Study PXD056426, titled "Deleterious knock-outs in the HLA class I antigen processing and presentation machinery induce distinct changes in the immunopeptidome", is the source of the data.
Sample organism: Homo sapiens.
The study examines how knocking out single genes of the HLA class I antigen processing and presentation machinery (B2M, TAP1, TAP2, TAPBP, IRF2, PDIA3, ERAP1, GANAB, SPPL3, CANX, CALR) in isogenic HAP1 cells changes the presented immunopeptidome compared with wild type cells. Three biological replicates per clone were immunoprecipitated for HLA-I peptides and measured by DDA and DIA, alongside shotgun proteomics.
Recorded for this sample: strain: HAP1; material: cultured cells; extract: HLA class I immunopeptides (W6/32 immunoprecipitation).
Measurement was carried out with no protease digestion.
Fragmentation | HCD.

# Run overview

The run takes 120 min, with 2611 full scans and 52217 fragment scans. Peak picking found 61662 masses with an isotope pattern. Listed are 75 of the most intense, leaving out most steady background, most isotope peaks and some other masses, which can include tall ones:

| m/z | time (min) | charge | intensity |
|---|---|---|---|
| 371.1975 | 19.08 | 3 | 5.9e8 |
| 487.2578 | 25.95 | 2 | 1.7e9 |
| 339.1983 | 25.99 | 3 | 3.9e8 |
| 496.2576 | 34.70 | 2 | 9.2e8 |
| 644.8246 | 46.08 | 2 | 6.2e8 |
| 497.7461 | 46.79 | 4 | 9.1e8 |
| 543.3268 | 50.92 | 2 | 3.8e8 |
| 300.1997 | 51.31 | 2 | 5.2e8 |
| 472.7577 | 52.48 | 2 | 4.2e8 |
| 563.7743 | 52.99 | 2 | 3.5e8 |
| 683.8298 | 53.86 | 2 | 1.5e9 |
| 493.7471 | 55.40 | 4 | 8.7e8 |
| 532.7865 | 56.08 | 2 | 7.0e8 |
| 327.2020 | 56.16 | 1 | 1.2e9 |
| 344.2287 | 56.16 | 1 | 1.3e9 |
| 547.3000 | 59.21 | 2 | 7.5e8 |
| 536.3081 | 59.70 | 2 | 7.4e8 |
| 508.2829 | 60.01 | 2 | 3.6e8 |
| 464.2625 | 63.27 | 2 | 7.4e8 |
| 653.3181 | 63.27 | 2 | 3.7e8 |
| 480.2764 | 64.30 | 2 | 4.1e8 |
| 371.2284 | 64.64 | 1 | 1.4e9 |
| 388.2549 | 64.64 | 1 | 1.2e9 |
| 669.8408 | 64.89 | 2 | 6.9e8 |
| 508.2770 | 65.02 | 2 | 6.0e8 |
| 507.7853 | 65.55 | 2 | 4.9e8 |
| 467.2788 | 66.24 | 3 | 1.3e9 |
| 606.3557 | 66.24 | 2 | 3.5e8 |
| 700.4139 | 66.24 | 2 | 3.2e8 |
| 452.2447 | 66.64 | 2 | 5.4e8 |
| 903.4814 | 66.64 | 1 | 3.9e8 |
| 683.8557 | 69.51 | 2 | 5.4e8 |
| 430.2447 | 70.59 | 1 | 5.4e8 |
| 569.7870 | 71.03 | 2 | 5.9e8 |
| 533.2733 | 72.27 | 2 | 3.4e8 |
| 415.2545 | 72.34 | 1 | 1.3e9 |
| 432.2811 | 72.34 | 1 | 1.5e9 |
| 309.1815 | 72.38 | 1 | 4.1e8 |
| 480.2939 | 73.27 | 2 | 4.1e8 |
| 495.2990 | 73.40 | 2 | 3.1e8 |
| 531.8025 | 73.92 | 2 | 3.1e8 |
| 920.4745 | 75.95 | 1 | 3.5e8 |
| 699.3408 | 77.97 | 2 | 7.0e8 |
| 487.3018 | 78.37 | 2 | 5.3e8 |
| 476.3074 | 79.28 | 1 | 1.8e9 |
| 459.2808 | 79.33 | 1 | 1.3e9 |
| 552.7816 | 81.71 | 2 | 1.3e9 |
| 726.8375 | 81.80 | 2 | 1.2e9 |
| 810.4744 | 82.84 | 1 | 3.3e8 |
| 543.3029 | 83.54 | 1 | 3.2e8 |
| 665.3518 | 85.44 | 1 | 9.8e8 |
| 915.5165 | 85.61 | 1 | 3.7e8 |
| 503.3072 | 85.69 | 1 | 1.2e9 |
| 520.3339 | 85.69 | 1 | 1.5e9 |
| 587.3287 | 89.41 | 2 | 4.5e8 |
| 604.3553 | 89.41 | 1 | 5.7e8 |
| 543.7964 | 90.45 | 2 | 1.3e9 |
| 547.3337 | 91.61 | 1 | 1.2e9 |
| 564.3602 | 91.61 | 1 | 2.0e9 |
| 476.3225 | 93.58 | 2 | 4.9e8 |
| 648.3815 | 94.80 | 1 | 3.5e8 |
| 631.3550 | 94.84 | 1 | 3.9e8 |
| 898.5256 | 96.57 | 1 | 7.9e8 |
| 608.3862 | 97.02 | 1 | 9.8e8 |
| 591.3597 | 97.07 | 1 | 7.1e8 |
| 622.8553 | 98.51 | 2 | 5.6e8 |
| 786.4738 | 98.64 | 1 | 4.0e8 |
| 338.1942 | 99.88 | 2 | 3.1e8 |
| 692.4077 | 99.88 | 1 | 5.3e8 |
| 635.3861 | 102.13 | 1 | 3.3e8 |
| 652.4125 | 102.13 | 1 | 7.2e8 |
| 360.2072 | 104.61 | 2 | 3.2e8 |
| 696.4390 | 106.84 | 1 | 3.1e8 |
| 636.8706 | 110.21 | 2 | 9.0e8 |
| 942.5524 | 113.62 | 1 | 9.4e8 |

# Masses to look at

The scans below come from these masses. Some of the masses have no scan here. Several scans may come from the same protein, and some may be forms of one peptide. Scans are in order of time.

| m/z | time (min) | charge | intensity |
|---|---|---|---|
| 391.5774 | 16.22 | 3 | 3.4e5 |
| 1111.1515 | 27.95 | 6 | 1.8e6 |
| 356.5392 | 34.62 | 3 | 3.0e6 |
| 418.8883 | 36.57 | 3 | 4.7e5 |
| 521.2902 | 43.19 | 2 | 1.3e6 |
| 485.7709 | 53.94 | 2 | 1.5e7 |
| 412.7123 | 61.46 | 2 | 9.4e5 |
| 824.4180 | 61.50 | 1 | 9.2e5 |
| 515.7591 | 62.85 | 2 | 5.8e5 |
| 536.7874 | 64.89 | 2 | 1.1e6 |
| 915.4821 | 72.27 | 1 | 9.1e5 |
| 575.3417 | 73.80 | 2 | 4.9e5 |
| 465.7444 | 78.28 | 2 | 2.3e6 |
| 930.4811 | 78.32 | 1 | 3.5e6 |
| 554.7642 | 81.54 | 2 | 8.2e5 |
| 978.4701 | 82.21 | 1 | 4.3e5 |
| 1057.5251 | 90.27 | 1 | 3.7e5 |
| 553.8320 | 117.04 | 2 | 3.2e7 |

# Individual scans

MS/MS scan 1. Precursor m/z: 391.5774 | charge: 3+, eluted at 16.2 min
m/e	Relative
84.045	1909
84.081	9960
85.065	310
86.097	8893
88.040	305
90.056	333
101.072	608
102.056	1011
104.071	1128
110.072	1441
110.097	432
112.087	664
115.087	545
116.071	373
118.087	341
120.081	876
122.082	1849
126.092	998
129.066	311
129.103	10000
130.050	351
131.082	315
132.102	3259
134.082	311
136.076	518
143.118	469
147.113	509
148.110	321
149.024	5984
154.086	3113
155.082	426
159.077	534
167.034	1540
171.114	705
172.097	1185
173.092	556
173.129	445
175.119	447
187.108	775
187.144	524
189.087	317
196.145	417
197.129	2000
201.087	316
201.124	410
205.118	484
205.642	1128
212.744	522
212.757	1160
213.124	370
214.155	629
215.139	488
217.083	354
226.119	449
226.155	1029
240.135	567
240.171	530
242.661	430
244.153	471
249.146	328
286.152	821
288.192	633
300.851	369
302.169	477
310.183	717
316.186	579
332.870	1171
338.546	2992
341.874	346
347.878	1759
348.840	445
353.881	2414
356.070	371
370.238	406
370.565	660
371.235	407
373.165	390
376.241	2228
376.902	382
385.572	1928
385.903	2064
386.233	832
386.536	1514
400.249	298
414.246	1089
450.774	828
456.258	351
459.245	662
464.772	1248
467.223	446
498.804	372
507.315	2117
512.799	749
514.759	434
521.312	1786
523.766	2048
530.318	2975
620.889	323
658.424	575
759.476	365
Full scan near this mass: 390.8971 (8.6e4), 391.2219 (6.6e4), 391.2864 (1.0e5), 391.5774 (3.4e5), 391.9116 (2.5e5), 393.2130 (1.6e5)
Leading candidate: REKTKRELL 0.99
Source protein: Enhancer of polycomb homolog 2 (EPC2, Q52LR7)
Annotated peaks:
84.045,imm. E-H2O
84.081,imm. K-NH3
86.097,imm. L/I
102.056,imm. E
112.087,imm. R-NH3
132.102,y1
249.146,b4-H2O²⁺
286.152,b2
371.235,y6-H2O²⁺
385.572,prec-H2O³⁺
385.903,prec-NH3³⁺
400.249,b6²⁺
414.246,b3
456.258,b7-NH3²⁺
464.772,b7²⁺
512.799,b8-NH3²⁺
521.312,b8²⁺
658.424,y5
759.476,y6

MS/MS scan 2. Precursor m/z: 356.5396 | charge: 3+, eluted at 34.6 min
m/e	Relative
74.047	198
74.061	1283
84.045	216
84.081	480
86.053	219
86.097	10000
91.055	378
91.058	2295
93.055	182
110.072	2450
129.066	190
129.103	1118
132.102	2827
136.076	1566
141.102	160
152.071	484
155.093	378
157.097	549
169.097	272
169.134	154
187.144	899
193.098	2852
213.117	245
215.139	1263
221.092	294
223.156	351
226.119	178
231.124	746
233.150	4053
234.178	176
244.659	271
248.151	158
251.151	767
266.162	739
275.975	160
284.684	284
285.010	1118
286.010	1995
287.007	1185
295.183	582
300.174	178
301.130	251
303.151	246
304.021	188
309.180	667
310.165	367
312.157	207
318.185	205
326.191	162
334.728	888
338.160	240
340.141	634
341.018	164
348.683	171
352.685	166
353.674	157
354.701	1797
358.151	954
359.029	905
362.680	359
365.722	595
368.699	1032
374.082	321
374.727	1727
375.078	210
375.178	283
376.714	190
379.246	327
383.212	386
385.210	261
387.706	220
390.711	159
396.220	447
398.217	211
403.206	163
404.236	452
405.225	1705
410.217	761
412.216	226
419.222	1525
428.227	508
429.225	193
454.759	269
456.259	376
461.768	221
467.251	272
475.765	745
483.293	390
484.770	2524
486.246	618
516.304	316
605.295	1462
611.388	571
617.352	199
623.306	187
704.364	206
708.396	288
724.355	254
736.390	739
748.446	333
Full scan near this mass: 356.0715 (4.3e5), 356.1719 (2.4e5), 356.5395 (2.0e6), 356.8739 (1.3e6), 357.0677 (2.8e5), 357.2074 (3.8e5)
Leading candidate: VGYHKHITL 0.99
Source protein: BOS complex subunit NOMO1 (NOMO1, Q15155) (or a close relative)
Annotated peaks:
74.061,imm. T
84.081,imm. K-NH3
86.097,imm. L/I
110.072,imm. H
129.103,a2
132.102,y1
136.076,imm. Y
157.097,b2
193.098,int. GY-CO
215.139,y2-H2O
221.092,int. GY
223.156,int. HI-CO
233.150,y2
251.151,int. HI
266.162,int. HK
301.130,int. YH
352.685,b6-H2O²⁺
358.151,int. GYH
365.722,y6-H2O²⁺
374.727,y6²⁺
379.246,int. KHI
429.225,int. YHK
456.259,y7²⁺
475.765,y8-H2O²⁺
483.293,y4
484.770,y8²⁺
486.246,int. GYHK
516.304,int. HKHI
611.388,y5
704.364,b6-H2O
748.446,y6

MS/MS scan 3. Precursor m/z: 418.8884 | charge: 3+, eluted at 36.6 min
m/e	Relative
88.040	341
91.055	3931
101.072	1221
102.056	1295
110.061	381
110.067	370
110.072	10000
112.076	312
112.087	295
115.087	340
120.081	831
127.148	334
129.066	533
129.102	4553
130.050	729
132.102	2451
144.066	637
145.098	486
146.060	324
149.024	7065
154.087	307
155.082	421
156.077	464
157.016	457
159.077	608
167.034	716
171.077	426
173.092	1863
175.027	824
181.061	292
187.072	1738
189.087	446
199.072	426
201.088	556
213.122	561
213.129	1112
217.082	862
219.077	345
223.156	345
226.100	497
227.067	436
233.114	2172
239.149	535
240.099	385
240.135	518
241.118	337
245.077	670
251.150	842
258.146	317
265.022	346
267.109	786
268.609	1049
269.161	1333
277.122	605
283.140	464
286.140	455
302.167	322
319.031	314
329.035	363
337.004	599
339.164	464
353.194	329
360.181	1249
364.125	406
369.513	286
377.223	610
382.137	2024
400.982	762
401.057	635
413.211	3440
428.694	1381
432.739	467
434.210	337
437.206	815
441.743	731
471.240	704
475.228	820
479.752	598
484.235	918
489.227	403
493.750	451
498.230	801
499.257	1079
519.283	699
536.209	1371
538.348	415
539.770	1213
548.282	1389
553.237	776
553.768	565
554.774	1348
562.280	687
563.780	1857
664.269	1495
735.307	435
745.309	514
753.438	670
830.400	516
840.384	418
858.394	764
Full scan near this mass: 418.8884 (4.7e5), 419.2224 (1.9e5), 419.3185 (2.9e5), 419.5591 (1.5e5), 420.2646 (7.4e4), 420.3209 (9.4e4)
Leading candidate: KEDESQRLHL 0.99
Source protein: Trichoplein keratin filament-binding protein (TCHP, Q9BT92)
Annotated peaks:
88.040,imm. D
101.072,imm. Q
102.056,imm. E
110.072,imm. H
112.087,imm. R-NH3
132.102,y1
240.135,b2-H2O
241.118,b2-NH3
251.150,y2-H2O
258.146,b2
269.161,y2
377.223,y6²⁺
413.211,prec-NH3³⁺
428.694,b7-NH3²⁺
432.739,y7-H2O²⁺
437.206,b7²⁺
441.743,y7²⁺
493.750,b8²⁺
499.257,y8²⁺
538.348,y4
553.768,b9-NH3²⁺
554.774,y9-H2O²⁺
562.280,b9²⁺
563.780,y9²⁺
753.438,y6

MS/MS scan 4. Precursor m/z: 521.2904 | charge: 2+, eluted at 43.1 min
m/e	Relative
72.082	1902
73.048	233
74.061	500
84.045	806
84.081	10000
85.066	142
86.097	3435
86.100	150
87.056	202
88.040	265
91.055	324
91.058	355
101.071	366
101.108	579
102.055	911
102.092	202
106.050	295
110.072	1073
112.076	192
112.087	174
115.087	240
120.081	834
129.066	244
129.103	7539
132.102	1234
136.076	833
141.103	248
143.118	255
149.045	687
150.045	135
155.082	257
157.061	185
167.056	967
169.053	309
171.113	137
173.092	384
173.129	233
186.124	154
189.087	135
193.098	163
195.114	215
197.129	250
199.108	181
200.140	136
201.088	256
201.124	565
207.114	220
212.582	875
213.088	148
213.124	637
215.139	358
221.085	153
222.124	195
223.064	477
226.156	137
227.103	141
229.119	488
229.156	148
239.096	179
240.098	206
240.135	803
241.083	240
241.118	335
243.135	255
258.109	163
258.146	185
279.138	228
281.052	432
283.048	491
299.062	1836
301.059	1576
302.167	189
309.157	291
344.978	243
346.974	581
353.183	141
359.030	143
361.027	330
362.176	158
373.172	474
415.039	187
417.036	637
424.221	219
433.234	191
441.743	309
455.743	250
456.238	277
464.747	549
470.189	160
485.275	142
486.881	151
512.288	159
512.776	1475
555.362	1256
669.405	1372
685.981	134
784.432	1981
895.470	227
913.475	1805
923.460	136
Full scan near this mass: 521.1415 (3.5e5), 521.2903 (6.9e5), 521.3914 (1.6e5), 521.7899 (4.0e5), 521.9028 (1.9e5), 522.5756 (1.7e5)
Leading candidate: KEDNPRGLL 0.98
Source protein: KRR1 small subunit processome component homolog (KRR1, Q13601)
Annotated peaks:
84.045,imm. E-H2O
84.081,imm. K-NH3
86.097,imm. L/I
87.056,imm. N
88.040,imm. D
101.108,a1
102.055,imm. E
112.087,imm. R-NH3
132.102,y1
240.135,b2-H2O
241.118,b2-NH3
258.146,b2
362.176,b6-NH3²⁺
373.172,b3
455.743,b8²⁺
470.189,b4-NH3
512.288,prec-H2O²⁺
512.776,prec-NH3²⁺
555.362,y5
669.405,y6
784.432,y7
895.470,y8-H2O
913.475,y8

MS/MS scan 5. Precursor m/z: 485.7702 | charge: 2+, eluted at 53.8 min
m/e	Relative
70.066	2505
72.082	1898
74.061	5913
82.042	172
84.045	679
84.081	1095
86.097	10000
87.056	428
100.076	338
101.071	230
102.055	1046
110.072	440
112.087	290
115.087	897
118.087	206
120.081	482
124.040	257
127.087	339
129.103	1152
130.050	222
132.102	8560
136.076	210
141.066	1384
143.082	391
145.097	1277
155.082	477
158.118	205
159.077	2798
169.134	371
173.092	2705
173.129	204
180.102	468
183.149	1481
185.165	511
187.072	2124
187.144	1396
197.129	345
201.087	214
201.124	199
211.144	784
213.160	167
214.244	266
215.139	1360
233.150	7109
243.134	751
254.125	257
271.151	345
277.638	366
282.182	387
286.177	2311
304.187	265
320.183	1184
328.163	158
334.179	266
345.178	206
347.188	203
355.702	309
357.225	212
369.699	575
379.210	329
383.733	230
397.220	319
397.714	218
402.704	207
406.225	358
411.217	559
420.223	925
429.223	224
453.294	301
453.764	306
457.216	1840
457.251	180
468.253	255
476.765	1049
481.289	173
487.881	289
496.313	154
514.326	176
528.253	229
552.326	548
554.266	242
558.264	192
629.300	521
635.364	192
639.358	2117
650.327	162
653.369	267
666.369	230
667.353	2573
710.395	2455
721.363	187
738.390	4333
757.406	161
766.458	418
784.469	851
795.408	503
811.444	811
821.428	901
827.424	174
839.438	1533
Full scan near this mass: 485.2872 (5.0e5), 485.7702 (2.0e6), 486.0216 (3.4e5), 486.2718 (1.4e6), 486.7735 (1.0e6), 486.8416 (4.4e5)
Leading candidate: GENRPIATL 0.99
Source protein: SUMO-interacting motif-containing protein 1 (SIMC1, Q8NDZ2)
Annotated peaks:
70.066,imm. P
74.061,imm. T
84.045,imm. E-H2O
86.097,imm. L/I
87.056,imm. N
102.055,imm. E
112.087,imm. R-NH3
132.102,y1
145.097,int. AT-CO
155.082,int. AT-H2O
159.077,a2
173.092,int. AT
183.149,int. PI-CO
187.072,b2
211.144,int. PI
215.139,y2-H2O
233.150,y2
271.151,int. NR
277.638,b5²⁺
282.182,int. PIA
286.177,y3-H2O
304.187,y3
334.179,b6²⁺
369.699,b7²⁺
383.733,y7-H2O²⁺
411.217,b8-H2O²⁺
420.223,b8²⁺
429.223,a4
457.216,b4
476.765,prec-H2O²⁺
481.289,int. NRPI
496.313,y5-H2O
514.326,y5
554.266,b5
639.358,a6
650.327,b6-NH3
667.353,b6
710.395,a7
721.363,b7-NH3
738.390,b7
766.458,y7-H2O
784.469,y7
811.444,a8
821.428,b8-H2O
839.438,b8

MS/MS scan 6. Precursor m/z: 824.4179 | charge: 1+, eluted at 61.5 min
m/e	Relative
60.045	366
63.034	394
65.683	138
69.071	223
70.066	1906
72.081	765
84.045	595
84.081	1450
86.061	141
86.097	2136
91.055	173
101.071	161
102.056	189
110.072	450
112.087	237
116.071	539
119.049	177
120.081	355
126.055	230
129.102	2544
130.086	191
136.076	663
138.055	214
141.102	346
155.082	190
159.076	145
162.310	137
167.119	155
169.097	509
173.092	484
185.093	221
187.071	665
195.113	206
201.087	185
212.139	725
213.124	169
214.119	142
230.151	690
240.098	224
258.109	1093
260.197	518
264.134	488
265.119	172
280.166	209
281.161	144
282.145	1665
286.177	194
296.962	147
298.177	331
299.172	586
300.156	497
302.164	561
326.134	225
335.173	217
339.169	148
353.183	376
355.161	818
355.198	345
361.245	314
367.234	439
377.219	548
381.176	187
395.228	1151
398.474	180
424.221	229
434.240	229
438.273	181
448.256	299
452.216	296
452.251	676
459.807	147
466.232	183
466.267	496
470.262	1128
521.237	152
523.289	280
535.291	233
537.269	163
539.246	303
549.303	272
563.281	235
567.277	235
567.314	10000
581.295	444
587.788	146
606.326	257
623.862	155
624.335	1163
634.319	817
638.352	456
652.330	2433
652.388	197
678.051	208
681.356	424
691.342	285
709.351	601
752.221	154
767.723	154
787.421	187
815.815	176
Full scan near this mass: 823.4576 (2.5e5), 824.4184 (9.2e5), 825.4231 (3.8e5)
Leading candidate: GEAPPSLGP 0.99
Source protein: Polyamine deacetylase HDAC10 (HDAC10, Q969S8)
Annotated peaks:
60.045,imm. S
70.066,imm. P
84.045,imm. E-H2O
86.097,imm. L/I
102.056,imm. E
116.071,y1
141.102,int. AP-CO
155.082,y2-H2O
159.076,a2
167.119,int. PP-CO
169.097,int. AP
173.092,y2
185.093,int. PS
187.071,b2
195.113,int. PP
201.087,int. EA
258.109,b3
264.134,int. PPS-H2O
280.166,int. PSL-H2O
282.145,int. PPS
286.177,y3
298.177,int. PSL
353.183,int. APPS
355.161,b4
355.198,y4-H2O
395.228,int. PPSL
424.221,a5
452.216,b5
452.251,y5-H2O
470.262,y5
521.237,b6-H2O
539.246,b6
549.303,y6-H2O
567.314,y6
624.335,a7
634.319,b7-H2O
638.352,y7
652.330,b7
681.356,a8
691.342,b8-H2O
709.351,b8

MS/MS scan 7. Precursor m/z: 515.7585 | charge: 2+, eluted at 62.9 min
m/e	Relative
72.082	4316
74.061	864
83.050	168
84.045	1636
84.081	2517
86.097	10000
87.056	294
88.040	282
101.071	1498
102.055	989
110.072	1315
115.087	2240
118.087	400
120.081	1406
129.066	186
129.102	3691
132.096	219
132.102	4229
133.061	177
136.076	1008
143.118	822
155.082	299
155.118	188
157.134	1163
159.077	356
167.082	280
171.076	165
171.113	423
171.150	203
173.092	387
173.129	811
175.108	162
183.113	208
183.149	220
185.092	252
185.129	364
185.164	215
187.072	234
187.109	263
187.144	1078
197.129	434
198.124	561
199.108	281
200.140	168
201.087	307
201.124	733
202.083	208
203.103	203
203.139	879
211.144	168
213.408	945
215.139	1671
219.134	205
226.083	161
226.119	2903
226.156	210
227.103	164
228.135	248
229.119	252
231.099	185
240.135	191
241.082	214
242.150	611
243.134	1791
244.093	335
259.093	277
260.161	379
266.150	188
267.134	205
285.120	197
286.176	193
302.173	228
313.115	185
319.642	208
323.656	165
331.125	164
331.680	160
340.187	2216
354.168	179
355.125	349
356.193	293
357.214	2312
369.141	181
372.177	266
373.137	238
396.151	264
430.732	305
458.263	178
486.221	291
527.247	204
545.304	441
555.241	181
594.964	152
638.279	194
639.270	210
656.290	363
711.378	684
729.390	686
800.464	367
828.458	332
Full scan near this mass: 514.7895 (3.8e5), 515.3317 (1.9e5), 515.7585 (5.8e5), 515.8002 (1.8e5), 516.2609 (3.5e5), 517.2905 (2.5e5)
Leading candidate: LEENSTPQL 0.99
Source protein: Polyamine deacetylase HDAC10 (HDAC10, Q969S8)
Annotated peaks:
74.061,imm. T
84.045,imm. E-H2O
86.097,imm. L/I
87.056,imm. N
101.071,imm. Q
102.055,imm. E
132.102,y1
215.139,a2
242.150,y2-H2O
243.134,b2
260.161,y2
313.115,int. ENS-H2O
331.125,int. ENS
340.187,y3-NH3
354.168,b3-H2O
355.125,int. EEN-H2O
357.214,y3
372.177,b3
373.137,int. EEN
458.263,y4
486.221,b4
555.241,b5-H2O
656.290,b6-H2O

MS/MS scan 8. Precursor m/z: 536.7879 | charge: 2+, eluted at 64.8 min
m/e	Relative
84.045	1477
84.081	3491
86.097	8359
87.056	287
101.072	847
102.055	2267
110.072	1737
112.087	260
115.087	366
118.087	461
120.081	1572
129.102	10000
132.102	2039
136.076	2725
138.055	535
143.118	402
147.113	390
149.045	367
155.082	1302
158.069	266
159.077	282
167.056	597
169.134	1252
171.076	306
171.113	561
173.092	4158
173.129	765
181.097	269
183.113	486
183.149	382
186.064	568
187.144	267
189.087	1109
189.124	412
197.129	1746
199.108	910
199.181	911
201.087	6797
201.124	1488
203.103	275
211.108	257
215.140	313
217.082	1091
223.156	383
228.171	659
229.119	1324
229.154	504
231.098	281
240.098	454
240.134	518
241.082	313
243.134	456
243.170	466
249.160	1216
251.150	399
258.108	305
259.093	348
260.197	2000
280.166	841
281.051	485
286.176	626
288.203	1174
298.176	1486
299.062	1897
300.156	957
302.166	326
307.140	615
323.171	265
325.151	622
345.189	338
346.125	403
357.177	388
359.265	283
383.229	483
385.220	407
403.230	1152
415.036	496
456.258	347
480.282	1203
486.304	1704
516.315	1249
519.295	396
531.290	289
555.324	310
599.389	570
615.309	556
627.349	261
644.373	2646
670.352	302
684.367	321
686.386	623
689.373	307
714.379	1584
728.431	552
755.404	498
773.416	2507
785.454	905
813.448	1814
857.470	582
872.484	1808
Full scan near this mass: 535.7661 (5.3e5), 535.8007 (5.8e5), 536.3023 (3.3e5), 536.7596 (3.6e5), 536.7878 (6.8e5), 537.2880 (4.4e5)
Leading candidate: AEVEQLDRL 0.99
Source protein: Lon protease homolog 2, peroxisomal (LONP2, Q86WA8)
Annotated peaks:
84.045,imm. E-H2O
86.097,imm. L/I
101.072,imm. Q
102.055,imm. E
112.087,imm. R-NH3
132.102,y1
173.092,a2
201.087,b2
288.203,y2
300.156,b3
357.177,int. VEQ
385.220,y3-H2O
403.230,y3
516.315,y4
627.349,y5-NH3
644.373,y5
755.404,y6-H2O
773.416,y6
872.484,y7
Another precursor seems to contribute: SEEELPTRL/2 at m/z 537.28, with b2 217.082, b3 346.125, y4 486.304, y5 599.389, y6 728.431, y7 857.470

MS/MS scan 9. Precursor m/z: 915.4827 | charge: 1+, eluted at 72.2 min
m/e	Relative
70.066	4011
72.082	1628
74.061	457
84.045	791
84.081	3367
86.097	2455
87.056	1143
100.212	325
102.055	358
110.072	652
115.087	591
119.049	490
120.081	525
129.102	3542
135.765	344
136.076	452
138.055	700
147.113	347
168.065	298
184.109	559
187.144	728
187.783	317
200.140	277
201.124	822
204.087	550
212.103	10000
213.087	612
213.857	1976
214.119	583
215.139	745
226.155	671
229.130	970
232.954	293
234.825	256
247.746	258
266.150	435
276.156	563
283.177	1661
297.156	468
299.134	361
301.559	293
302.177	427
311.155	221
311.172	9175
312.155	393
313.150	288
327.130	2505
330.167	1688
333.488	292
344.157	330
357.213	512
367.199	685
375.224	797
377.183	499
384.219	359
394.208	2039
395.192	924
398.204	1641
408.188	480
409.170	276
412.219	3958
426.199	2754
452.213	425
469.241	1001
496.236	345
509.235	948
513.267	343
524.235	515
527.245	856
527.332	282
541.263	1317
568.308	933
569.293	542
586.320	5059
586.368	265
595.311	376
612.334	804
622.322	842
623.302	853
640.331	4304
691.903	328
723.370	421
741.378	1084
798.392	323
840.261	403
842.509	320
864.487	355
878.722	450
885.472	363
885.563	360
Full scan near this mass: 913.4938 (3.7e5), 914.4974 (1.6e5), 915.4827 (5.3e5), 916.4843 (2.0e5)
Leading candidate: TLDPNVTGV 0.99
Source protein: V-type proton ATPase 116 kDa subunit a 3 (TCIRG1, Q13488)
Annotated peaks:
70.066,imm. P
72.082,imm. V
74.061,a1
86.097,imm. L/I
87.056,imm. N
187.144,a2
215.139,b2
276.156,y3
311.172,int. PNV
327.130,int. DPN
330.167,b3
357.213,y4-H2O
375.224,y4
412.219,int. PNVT
426.199,int. DPNV
469.241,int. PNVTG
513.267,a5
524.235,b5-NH3
541.263,b5
568.308,y6-H2O
569.293,y6-NH3
586.320,y6
612.334,a6
622.322,b6-H2O
623.302,b6-NH3
640.331,b6
723.370,b7-H2O
741.378,b7

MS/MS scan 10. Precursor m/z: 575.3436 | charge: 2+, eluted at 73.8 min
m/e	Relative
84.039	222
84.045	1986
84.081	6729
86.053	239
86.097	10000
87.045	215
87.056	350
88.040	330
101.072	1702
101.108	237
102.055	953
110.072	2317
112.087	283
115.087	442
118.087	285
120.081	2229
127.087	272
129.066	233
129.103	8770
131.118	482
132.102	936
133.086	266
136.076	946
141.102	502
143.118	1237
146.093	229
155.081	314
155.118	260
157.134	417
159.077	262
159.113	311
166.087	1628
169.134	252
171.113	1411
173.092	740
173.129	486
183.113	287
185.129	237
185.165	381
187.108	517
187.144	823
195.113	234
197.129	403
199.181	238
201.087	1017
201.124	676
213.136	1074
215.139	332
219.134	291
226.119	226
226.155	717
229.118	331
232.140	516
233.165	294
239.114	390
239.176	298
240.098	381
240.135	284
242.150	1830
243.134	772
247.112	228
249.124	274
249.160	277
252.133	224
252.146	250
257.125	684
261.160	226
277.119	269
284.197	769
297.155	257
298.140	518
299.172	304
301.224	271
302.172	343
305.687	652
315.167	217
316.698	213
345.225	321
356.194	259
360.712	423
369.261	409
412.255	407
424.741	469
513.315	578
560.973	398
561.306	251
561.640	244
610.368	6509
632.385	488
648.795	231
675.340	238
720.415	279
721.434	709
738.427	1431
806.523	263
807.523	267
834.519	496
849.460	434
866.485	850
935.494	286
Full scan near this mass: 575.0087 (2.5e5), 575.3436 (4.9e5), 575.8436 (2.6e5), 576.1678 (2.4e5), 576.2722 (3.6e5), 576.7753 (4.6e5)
Leading candidate: GLLQQPPALGR 0.99
Source protein: Transcription factor E2F3 (E2F3, O00716)
Annotated peaks:
84.045,imm. Q-NH3
86.097,imm. L/I
101.072,imm. Q
112.087,imm. R-NH3
143.118,a2
171.113,b2
232.140,y2
242.150,int. ALG
284.197,b3
305.687,y6²⁺
345.225,y3
412.255,b4
513.315,y5
610.368,y6
738.427,y7
849.460,y8-NH3
866.485,y8

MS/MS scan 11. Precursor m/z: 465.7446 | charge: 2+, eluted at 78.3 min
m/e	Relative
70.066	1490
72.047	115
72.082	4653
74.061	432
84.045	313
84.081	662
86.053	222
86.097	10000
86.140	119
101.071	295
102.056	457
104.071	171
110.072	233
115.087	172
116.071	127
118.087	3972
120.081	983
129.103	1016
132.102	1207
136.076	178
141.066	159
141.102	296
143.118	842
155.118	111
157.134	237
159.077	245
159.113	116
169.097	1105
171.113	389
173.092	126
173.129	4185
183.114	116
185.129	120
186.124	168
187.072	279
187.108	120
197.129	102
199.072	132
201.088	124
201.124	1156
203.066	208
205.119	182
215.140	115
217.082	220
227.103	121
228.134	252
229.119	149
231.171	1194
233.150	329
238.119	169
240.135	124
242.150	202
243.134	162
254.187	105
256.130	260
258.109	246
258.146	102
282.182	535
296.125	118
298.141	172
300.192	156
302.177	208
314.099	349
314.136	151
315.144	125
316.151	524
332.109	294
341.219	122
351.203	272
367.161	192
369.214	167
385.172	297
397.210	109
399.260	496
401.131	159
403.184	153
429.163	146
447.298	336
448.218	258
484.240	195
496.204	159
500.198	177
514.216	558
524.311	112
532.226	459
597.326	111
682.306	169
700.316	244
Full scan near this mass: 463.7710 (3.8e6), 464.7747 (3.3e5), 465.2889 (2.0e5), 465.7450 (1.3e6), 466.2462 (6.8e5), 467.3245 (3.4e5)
Leading candidate: SIDSEPALV 0.99
Source protein: BOS complex subunit NOMO1 (NOMO1, Q15155) (or a close relative)
Annotated peaks:
70.066,imm. P
72.082,imm. V
84.045,imm. E-H2O
86.097,imm. L/I
102.056,imm. E
118.087,y1
141.102,int. PA-CO
157.134,int. AL-CO
169.097,int. PA
173.129,a2
183.114,b2-H2O
185.129,int. AL
199.072,int. SE-H2O
201.124,b2
203.066,int. DS
217.082,int. SE
227.103,int. EP
229.119,int. ID
231.171,y2
282.182,int. PAL
296.125,int. SEP-H2O
298.141,b3-H2O
314.099,int. DSE-H2O
314.136,int. SEP
316.151,b3
332.109,int. DSE
385.172,b4-H2O
399.260,y4
403.184,b4
429.163,int. DSEP
514.216,b5-H2O
532.226,b5
597.326,y6-H2O
682.306,b7-H2O
700.316,b7

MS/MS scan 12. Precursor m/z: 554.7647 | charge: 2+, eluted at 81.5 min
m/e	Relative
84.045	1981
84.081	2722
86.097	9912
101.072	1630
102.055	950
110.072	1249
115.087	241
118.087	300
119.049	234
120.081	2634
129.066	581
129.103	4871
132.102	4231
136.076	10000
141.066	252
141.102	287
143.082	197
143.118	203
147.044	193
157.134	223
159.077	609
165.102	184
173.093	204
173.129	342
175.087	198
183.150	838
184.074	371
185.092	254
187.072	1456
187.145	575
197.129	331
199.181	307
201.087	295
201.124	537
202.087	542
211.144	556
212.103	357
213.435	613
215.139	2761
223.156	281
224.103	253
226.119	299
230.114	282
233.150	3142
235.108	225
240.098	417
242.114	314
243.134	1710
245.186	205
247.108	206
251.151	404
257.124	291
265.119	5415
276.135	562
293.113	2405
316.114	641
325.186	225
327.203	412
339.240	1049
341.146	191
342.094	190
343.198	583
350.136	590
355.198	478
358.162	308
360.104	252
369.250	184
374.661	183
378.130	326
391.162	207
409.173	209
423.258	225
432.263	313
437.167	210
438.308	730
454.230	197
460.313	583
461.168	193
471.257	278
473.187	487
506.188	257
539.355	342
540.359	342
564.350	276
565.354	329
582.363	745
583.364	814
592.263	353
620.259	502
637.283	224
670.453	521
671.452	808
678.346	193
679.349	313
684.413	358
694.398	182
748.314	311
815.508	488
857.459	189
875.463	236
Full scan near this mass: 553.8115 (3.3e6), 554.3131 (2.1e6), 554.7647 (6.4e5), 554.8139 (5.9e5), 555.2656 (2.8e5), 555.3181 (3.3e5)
Leading candidate: LEDDFQQTL 0.99
Source protein: SUMO-interacting motif-containing protein 1 (SIMC1, Q8NDZ2)
Annotated peaks:
84.045,imm. E-H2O
86.097,imm. L/I
101.072,imm. Q
102.055,imm. E
120.081,imm. F
132.102,y1
215.139,a2
233.150,y2
243.134,b2
342.094,int. EDD-H2O
343.198,y3-H2O
358.162,b3
360.104,int. EDD
378.130,int. DDF
391.162,int. DFQ
471.257,y4-H2O
473.187,b4
506.188,int. DDFQ
592.263,a5
620.259,b5
748.314,b6

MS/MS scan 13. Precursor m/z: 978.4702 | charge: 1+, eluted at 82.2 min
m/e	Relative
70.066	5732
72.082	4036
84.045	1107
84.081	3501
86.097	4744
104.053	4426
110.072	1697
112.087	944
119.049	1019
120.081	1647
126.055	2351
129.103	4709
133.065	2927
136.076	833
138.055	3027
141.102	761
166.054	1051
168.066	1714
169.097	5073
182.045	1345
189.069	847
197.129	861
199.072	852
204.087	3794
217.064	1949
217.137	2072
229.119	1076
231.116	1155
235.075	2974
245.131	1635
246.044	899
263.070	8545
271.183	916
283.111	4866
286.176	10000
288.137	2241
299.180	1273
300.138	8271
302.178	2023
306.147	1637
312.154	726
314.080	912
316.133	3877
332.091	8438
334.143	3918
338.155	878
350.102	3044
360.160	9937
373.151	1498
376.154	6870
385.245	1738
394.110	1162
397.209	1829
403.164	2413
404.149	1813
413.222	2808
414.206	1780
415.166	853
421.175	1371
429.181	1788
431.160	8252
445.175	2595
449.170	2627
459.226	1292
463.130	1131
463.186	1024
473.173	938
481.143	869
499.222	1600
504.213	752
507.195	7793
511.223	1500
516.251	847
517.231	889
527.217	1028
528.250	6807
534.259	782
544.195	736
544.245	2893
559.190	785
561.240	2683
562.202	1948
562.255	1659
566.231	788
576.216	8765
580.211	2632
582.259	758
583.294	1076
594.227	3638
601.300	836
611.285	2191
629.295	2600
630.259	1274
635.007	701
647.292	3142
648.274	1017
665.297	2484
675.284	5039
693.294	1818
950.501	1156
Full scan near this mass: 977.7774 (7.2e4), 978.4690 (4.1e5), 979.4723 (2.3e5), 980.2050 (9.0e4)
Leading candidate: MLDM(+15.99)SVPAV 0.98
Source protein: Lon protease homolog 2, peroxisomal (LONP2, Q86WA8)
Annotated peaks:
70.066,imm. P
72.082,imm. V
86.097,imm. L/I
104.053,imm. M
217.137,a2
245.131,b2
286.176,y3
316.133,int. M(+15.99)SV-H2O
332.091,int. DM(+15.99)S-H2O
334.143,int. M(+15.99)SV
350.102,int. DM(+15.99)S
360.160,b3
376.154,int. LDM(+15.99)
385.245,y4
449.170,int. DM(+15.99)SV
463.186,int. LDM(+15.99)S
507.195,b4
566.231,a5
576.216,b5-H2O
594.227,b5
601.300,y6-H2O
629.295,b6-CH4SO
665.297,a6
675.284,b6-H2O
693.294,b6

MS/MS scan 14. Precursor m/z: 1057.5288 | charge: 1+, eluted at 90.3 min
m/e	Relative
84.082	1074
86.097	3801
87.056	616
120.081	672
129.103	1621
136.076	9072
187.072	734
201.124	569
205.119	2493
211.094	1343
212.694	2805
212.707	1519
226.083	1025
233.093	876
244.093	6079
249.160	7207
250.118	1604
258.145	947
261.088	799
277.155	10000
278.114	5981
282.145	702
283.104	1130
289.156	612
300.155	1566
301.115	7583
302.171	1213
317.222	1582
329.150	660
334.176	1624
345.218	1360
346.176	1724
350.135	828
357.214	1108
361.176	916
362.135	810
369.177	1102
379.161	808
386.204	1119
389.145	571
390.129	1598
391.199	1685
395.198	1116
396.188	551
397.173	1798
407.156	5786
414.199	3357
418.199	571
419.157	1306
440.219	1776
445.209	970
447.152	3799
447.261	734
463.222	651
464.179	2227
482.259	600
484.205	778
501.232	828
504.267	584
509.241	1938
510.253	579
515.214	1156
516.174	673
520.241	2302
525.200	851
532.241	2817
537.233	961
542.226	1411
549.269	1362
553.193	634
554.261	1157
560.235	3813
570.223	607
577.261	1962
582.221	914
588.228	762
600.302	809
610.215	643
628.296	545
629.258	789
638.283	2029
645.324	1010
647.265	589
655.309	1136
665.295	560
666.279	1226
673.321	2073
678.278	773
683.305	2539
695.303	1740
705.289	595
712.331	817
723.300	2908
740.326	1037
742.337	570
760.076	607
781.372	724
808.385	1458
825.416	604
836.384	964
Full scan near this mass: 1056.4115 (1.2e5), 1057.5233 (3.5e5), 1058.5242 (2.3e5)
Leading candidate: YLYNEGLSV 0.99
Source protein: Cyclin-F (CCNF, P41002)
Annotated peaks:
86.097,imm. L/I
87.056,imm. N
136.076,imm. Y
205.119,y2
249.160,a2
258.145,int. GLS
277.155,b2
282.145,int. EGL-H2O
283.104,int. NEG-H2O
300.155,int. EGL
301.115,int. NEG
357.214,y4-H2O
389.145,int. YNE-H2O
391.199,int. LYN
407.156,int. YNE
414.199,int. NEGL
440.219,b3
464.179,int. YNEG
504.267,y5
520.241,int. LYNE
537.233,b4-NH3
554.261,b4
600.302,y6-H2O
655.309,a5
665.295,b5-H2O
666.279,b5-NH3
683.305,b5
712.331,a6
723.300,b6-NH3
740.326,b6
781.372,y7
836.384,b7-NH3

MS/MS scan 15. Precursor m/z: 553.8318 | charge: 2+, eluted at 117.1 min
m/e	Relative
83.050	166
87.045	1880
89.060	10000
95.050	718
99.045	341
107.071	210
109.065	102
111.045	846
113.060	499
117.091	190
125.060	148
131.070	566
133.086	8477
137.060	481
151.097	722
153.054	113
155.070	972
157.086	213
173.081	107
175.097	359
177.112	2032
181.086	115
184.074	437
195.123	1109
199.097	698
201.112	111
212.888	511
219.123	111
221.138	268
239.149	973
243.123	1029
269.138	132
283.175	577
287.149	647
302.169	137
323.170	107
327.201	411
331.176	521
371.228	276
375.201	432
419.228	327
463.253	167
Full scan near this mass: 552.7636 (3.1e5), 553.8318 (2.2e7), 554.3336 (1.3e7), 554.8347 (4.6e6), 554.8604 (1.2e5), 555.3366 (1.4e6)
Leading candidate: none found

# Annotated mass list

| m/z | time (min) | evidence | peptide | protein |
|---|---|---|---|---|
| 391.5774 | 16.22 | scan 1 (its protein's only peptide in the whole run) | REKTKRELL | EPC2 (rests on one peptide) |
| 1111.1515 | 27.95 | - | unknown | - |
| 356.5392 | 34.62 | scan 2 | VGYHKHITL | NOMO1 (or a close relative) |
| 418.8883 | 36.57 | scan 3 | KEDESQRLHL | TCHP |
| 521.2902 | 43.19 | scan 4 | KEDNPRGLL | KRR1 |
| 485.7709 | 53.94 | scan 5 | GENRPIATL | SIMC1 |
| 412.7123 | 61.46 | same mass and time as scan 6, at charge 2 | GEAPPSLGP | HDAC10 |
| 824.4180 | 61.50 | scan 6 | GEAPPSLGP | HDAC10 |
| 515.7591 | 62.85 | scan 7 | LEENSTPQL | HDAC10 |
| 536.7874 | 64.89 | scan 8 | AEVEQLDRL | LONP2 |
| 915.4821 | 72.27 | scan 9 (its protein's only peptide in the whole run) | TLDPNVTGV | TCIRG1 (rests on one peptide) |
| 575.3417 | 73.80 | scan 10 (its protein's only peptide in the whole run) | GLLQQPPALGR | E2F3 (rests on one peptide) |
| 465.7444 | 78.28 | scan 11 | SIDSEPALV | NOMO1 (or a close relative) |
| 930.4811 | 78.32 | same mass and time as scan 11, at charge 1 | SIDSEPALV | NOMO1 (or a close relative) |
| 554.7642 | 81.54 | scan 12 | LEDDFQQTL | SIMC1 |
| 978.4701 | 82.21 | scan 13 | MLDM(+15.99)SVPAV | LONP2 |
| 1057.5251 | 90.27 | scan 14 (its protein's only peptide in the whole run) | YLYNEGLSV | CCNF (rests on one peptide) |
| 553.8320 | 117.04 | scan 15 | probably a PEG-type polymer or detergent, in a series with steps of C2H4O | - |

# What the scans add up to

- Scans 2 and 11: 2 peptides of BOS complex subunit NOMO1 (NOMO1, Q15155). These scans cover residues 687-695 and 1135-1143 of its 1222 residues. Each could also come from a close relative.
- Scans 5 and 12: 2 peptides of SUMO-interacting motif-containing protein 1 (SIMC1, Q8NDZ2). These scans cover residues 53-61 and 577-585 of its 872 residues.
- Scans 6 and 7: 2 peptides of Polyamine deacetylase HDAC10 (HDAC10, Q969S8). These scans cover residues 609-617 and 627-635 of its 669 residues.
- Scans 8 and 13: 2 peptides of Lon protease homolog 2, peroxisomal (LONP2, Q86WA8). These scans cover residues 122-130 and 160-168 of its 852 residues.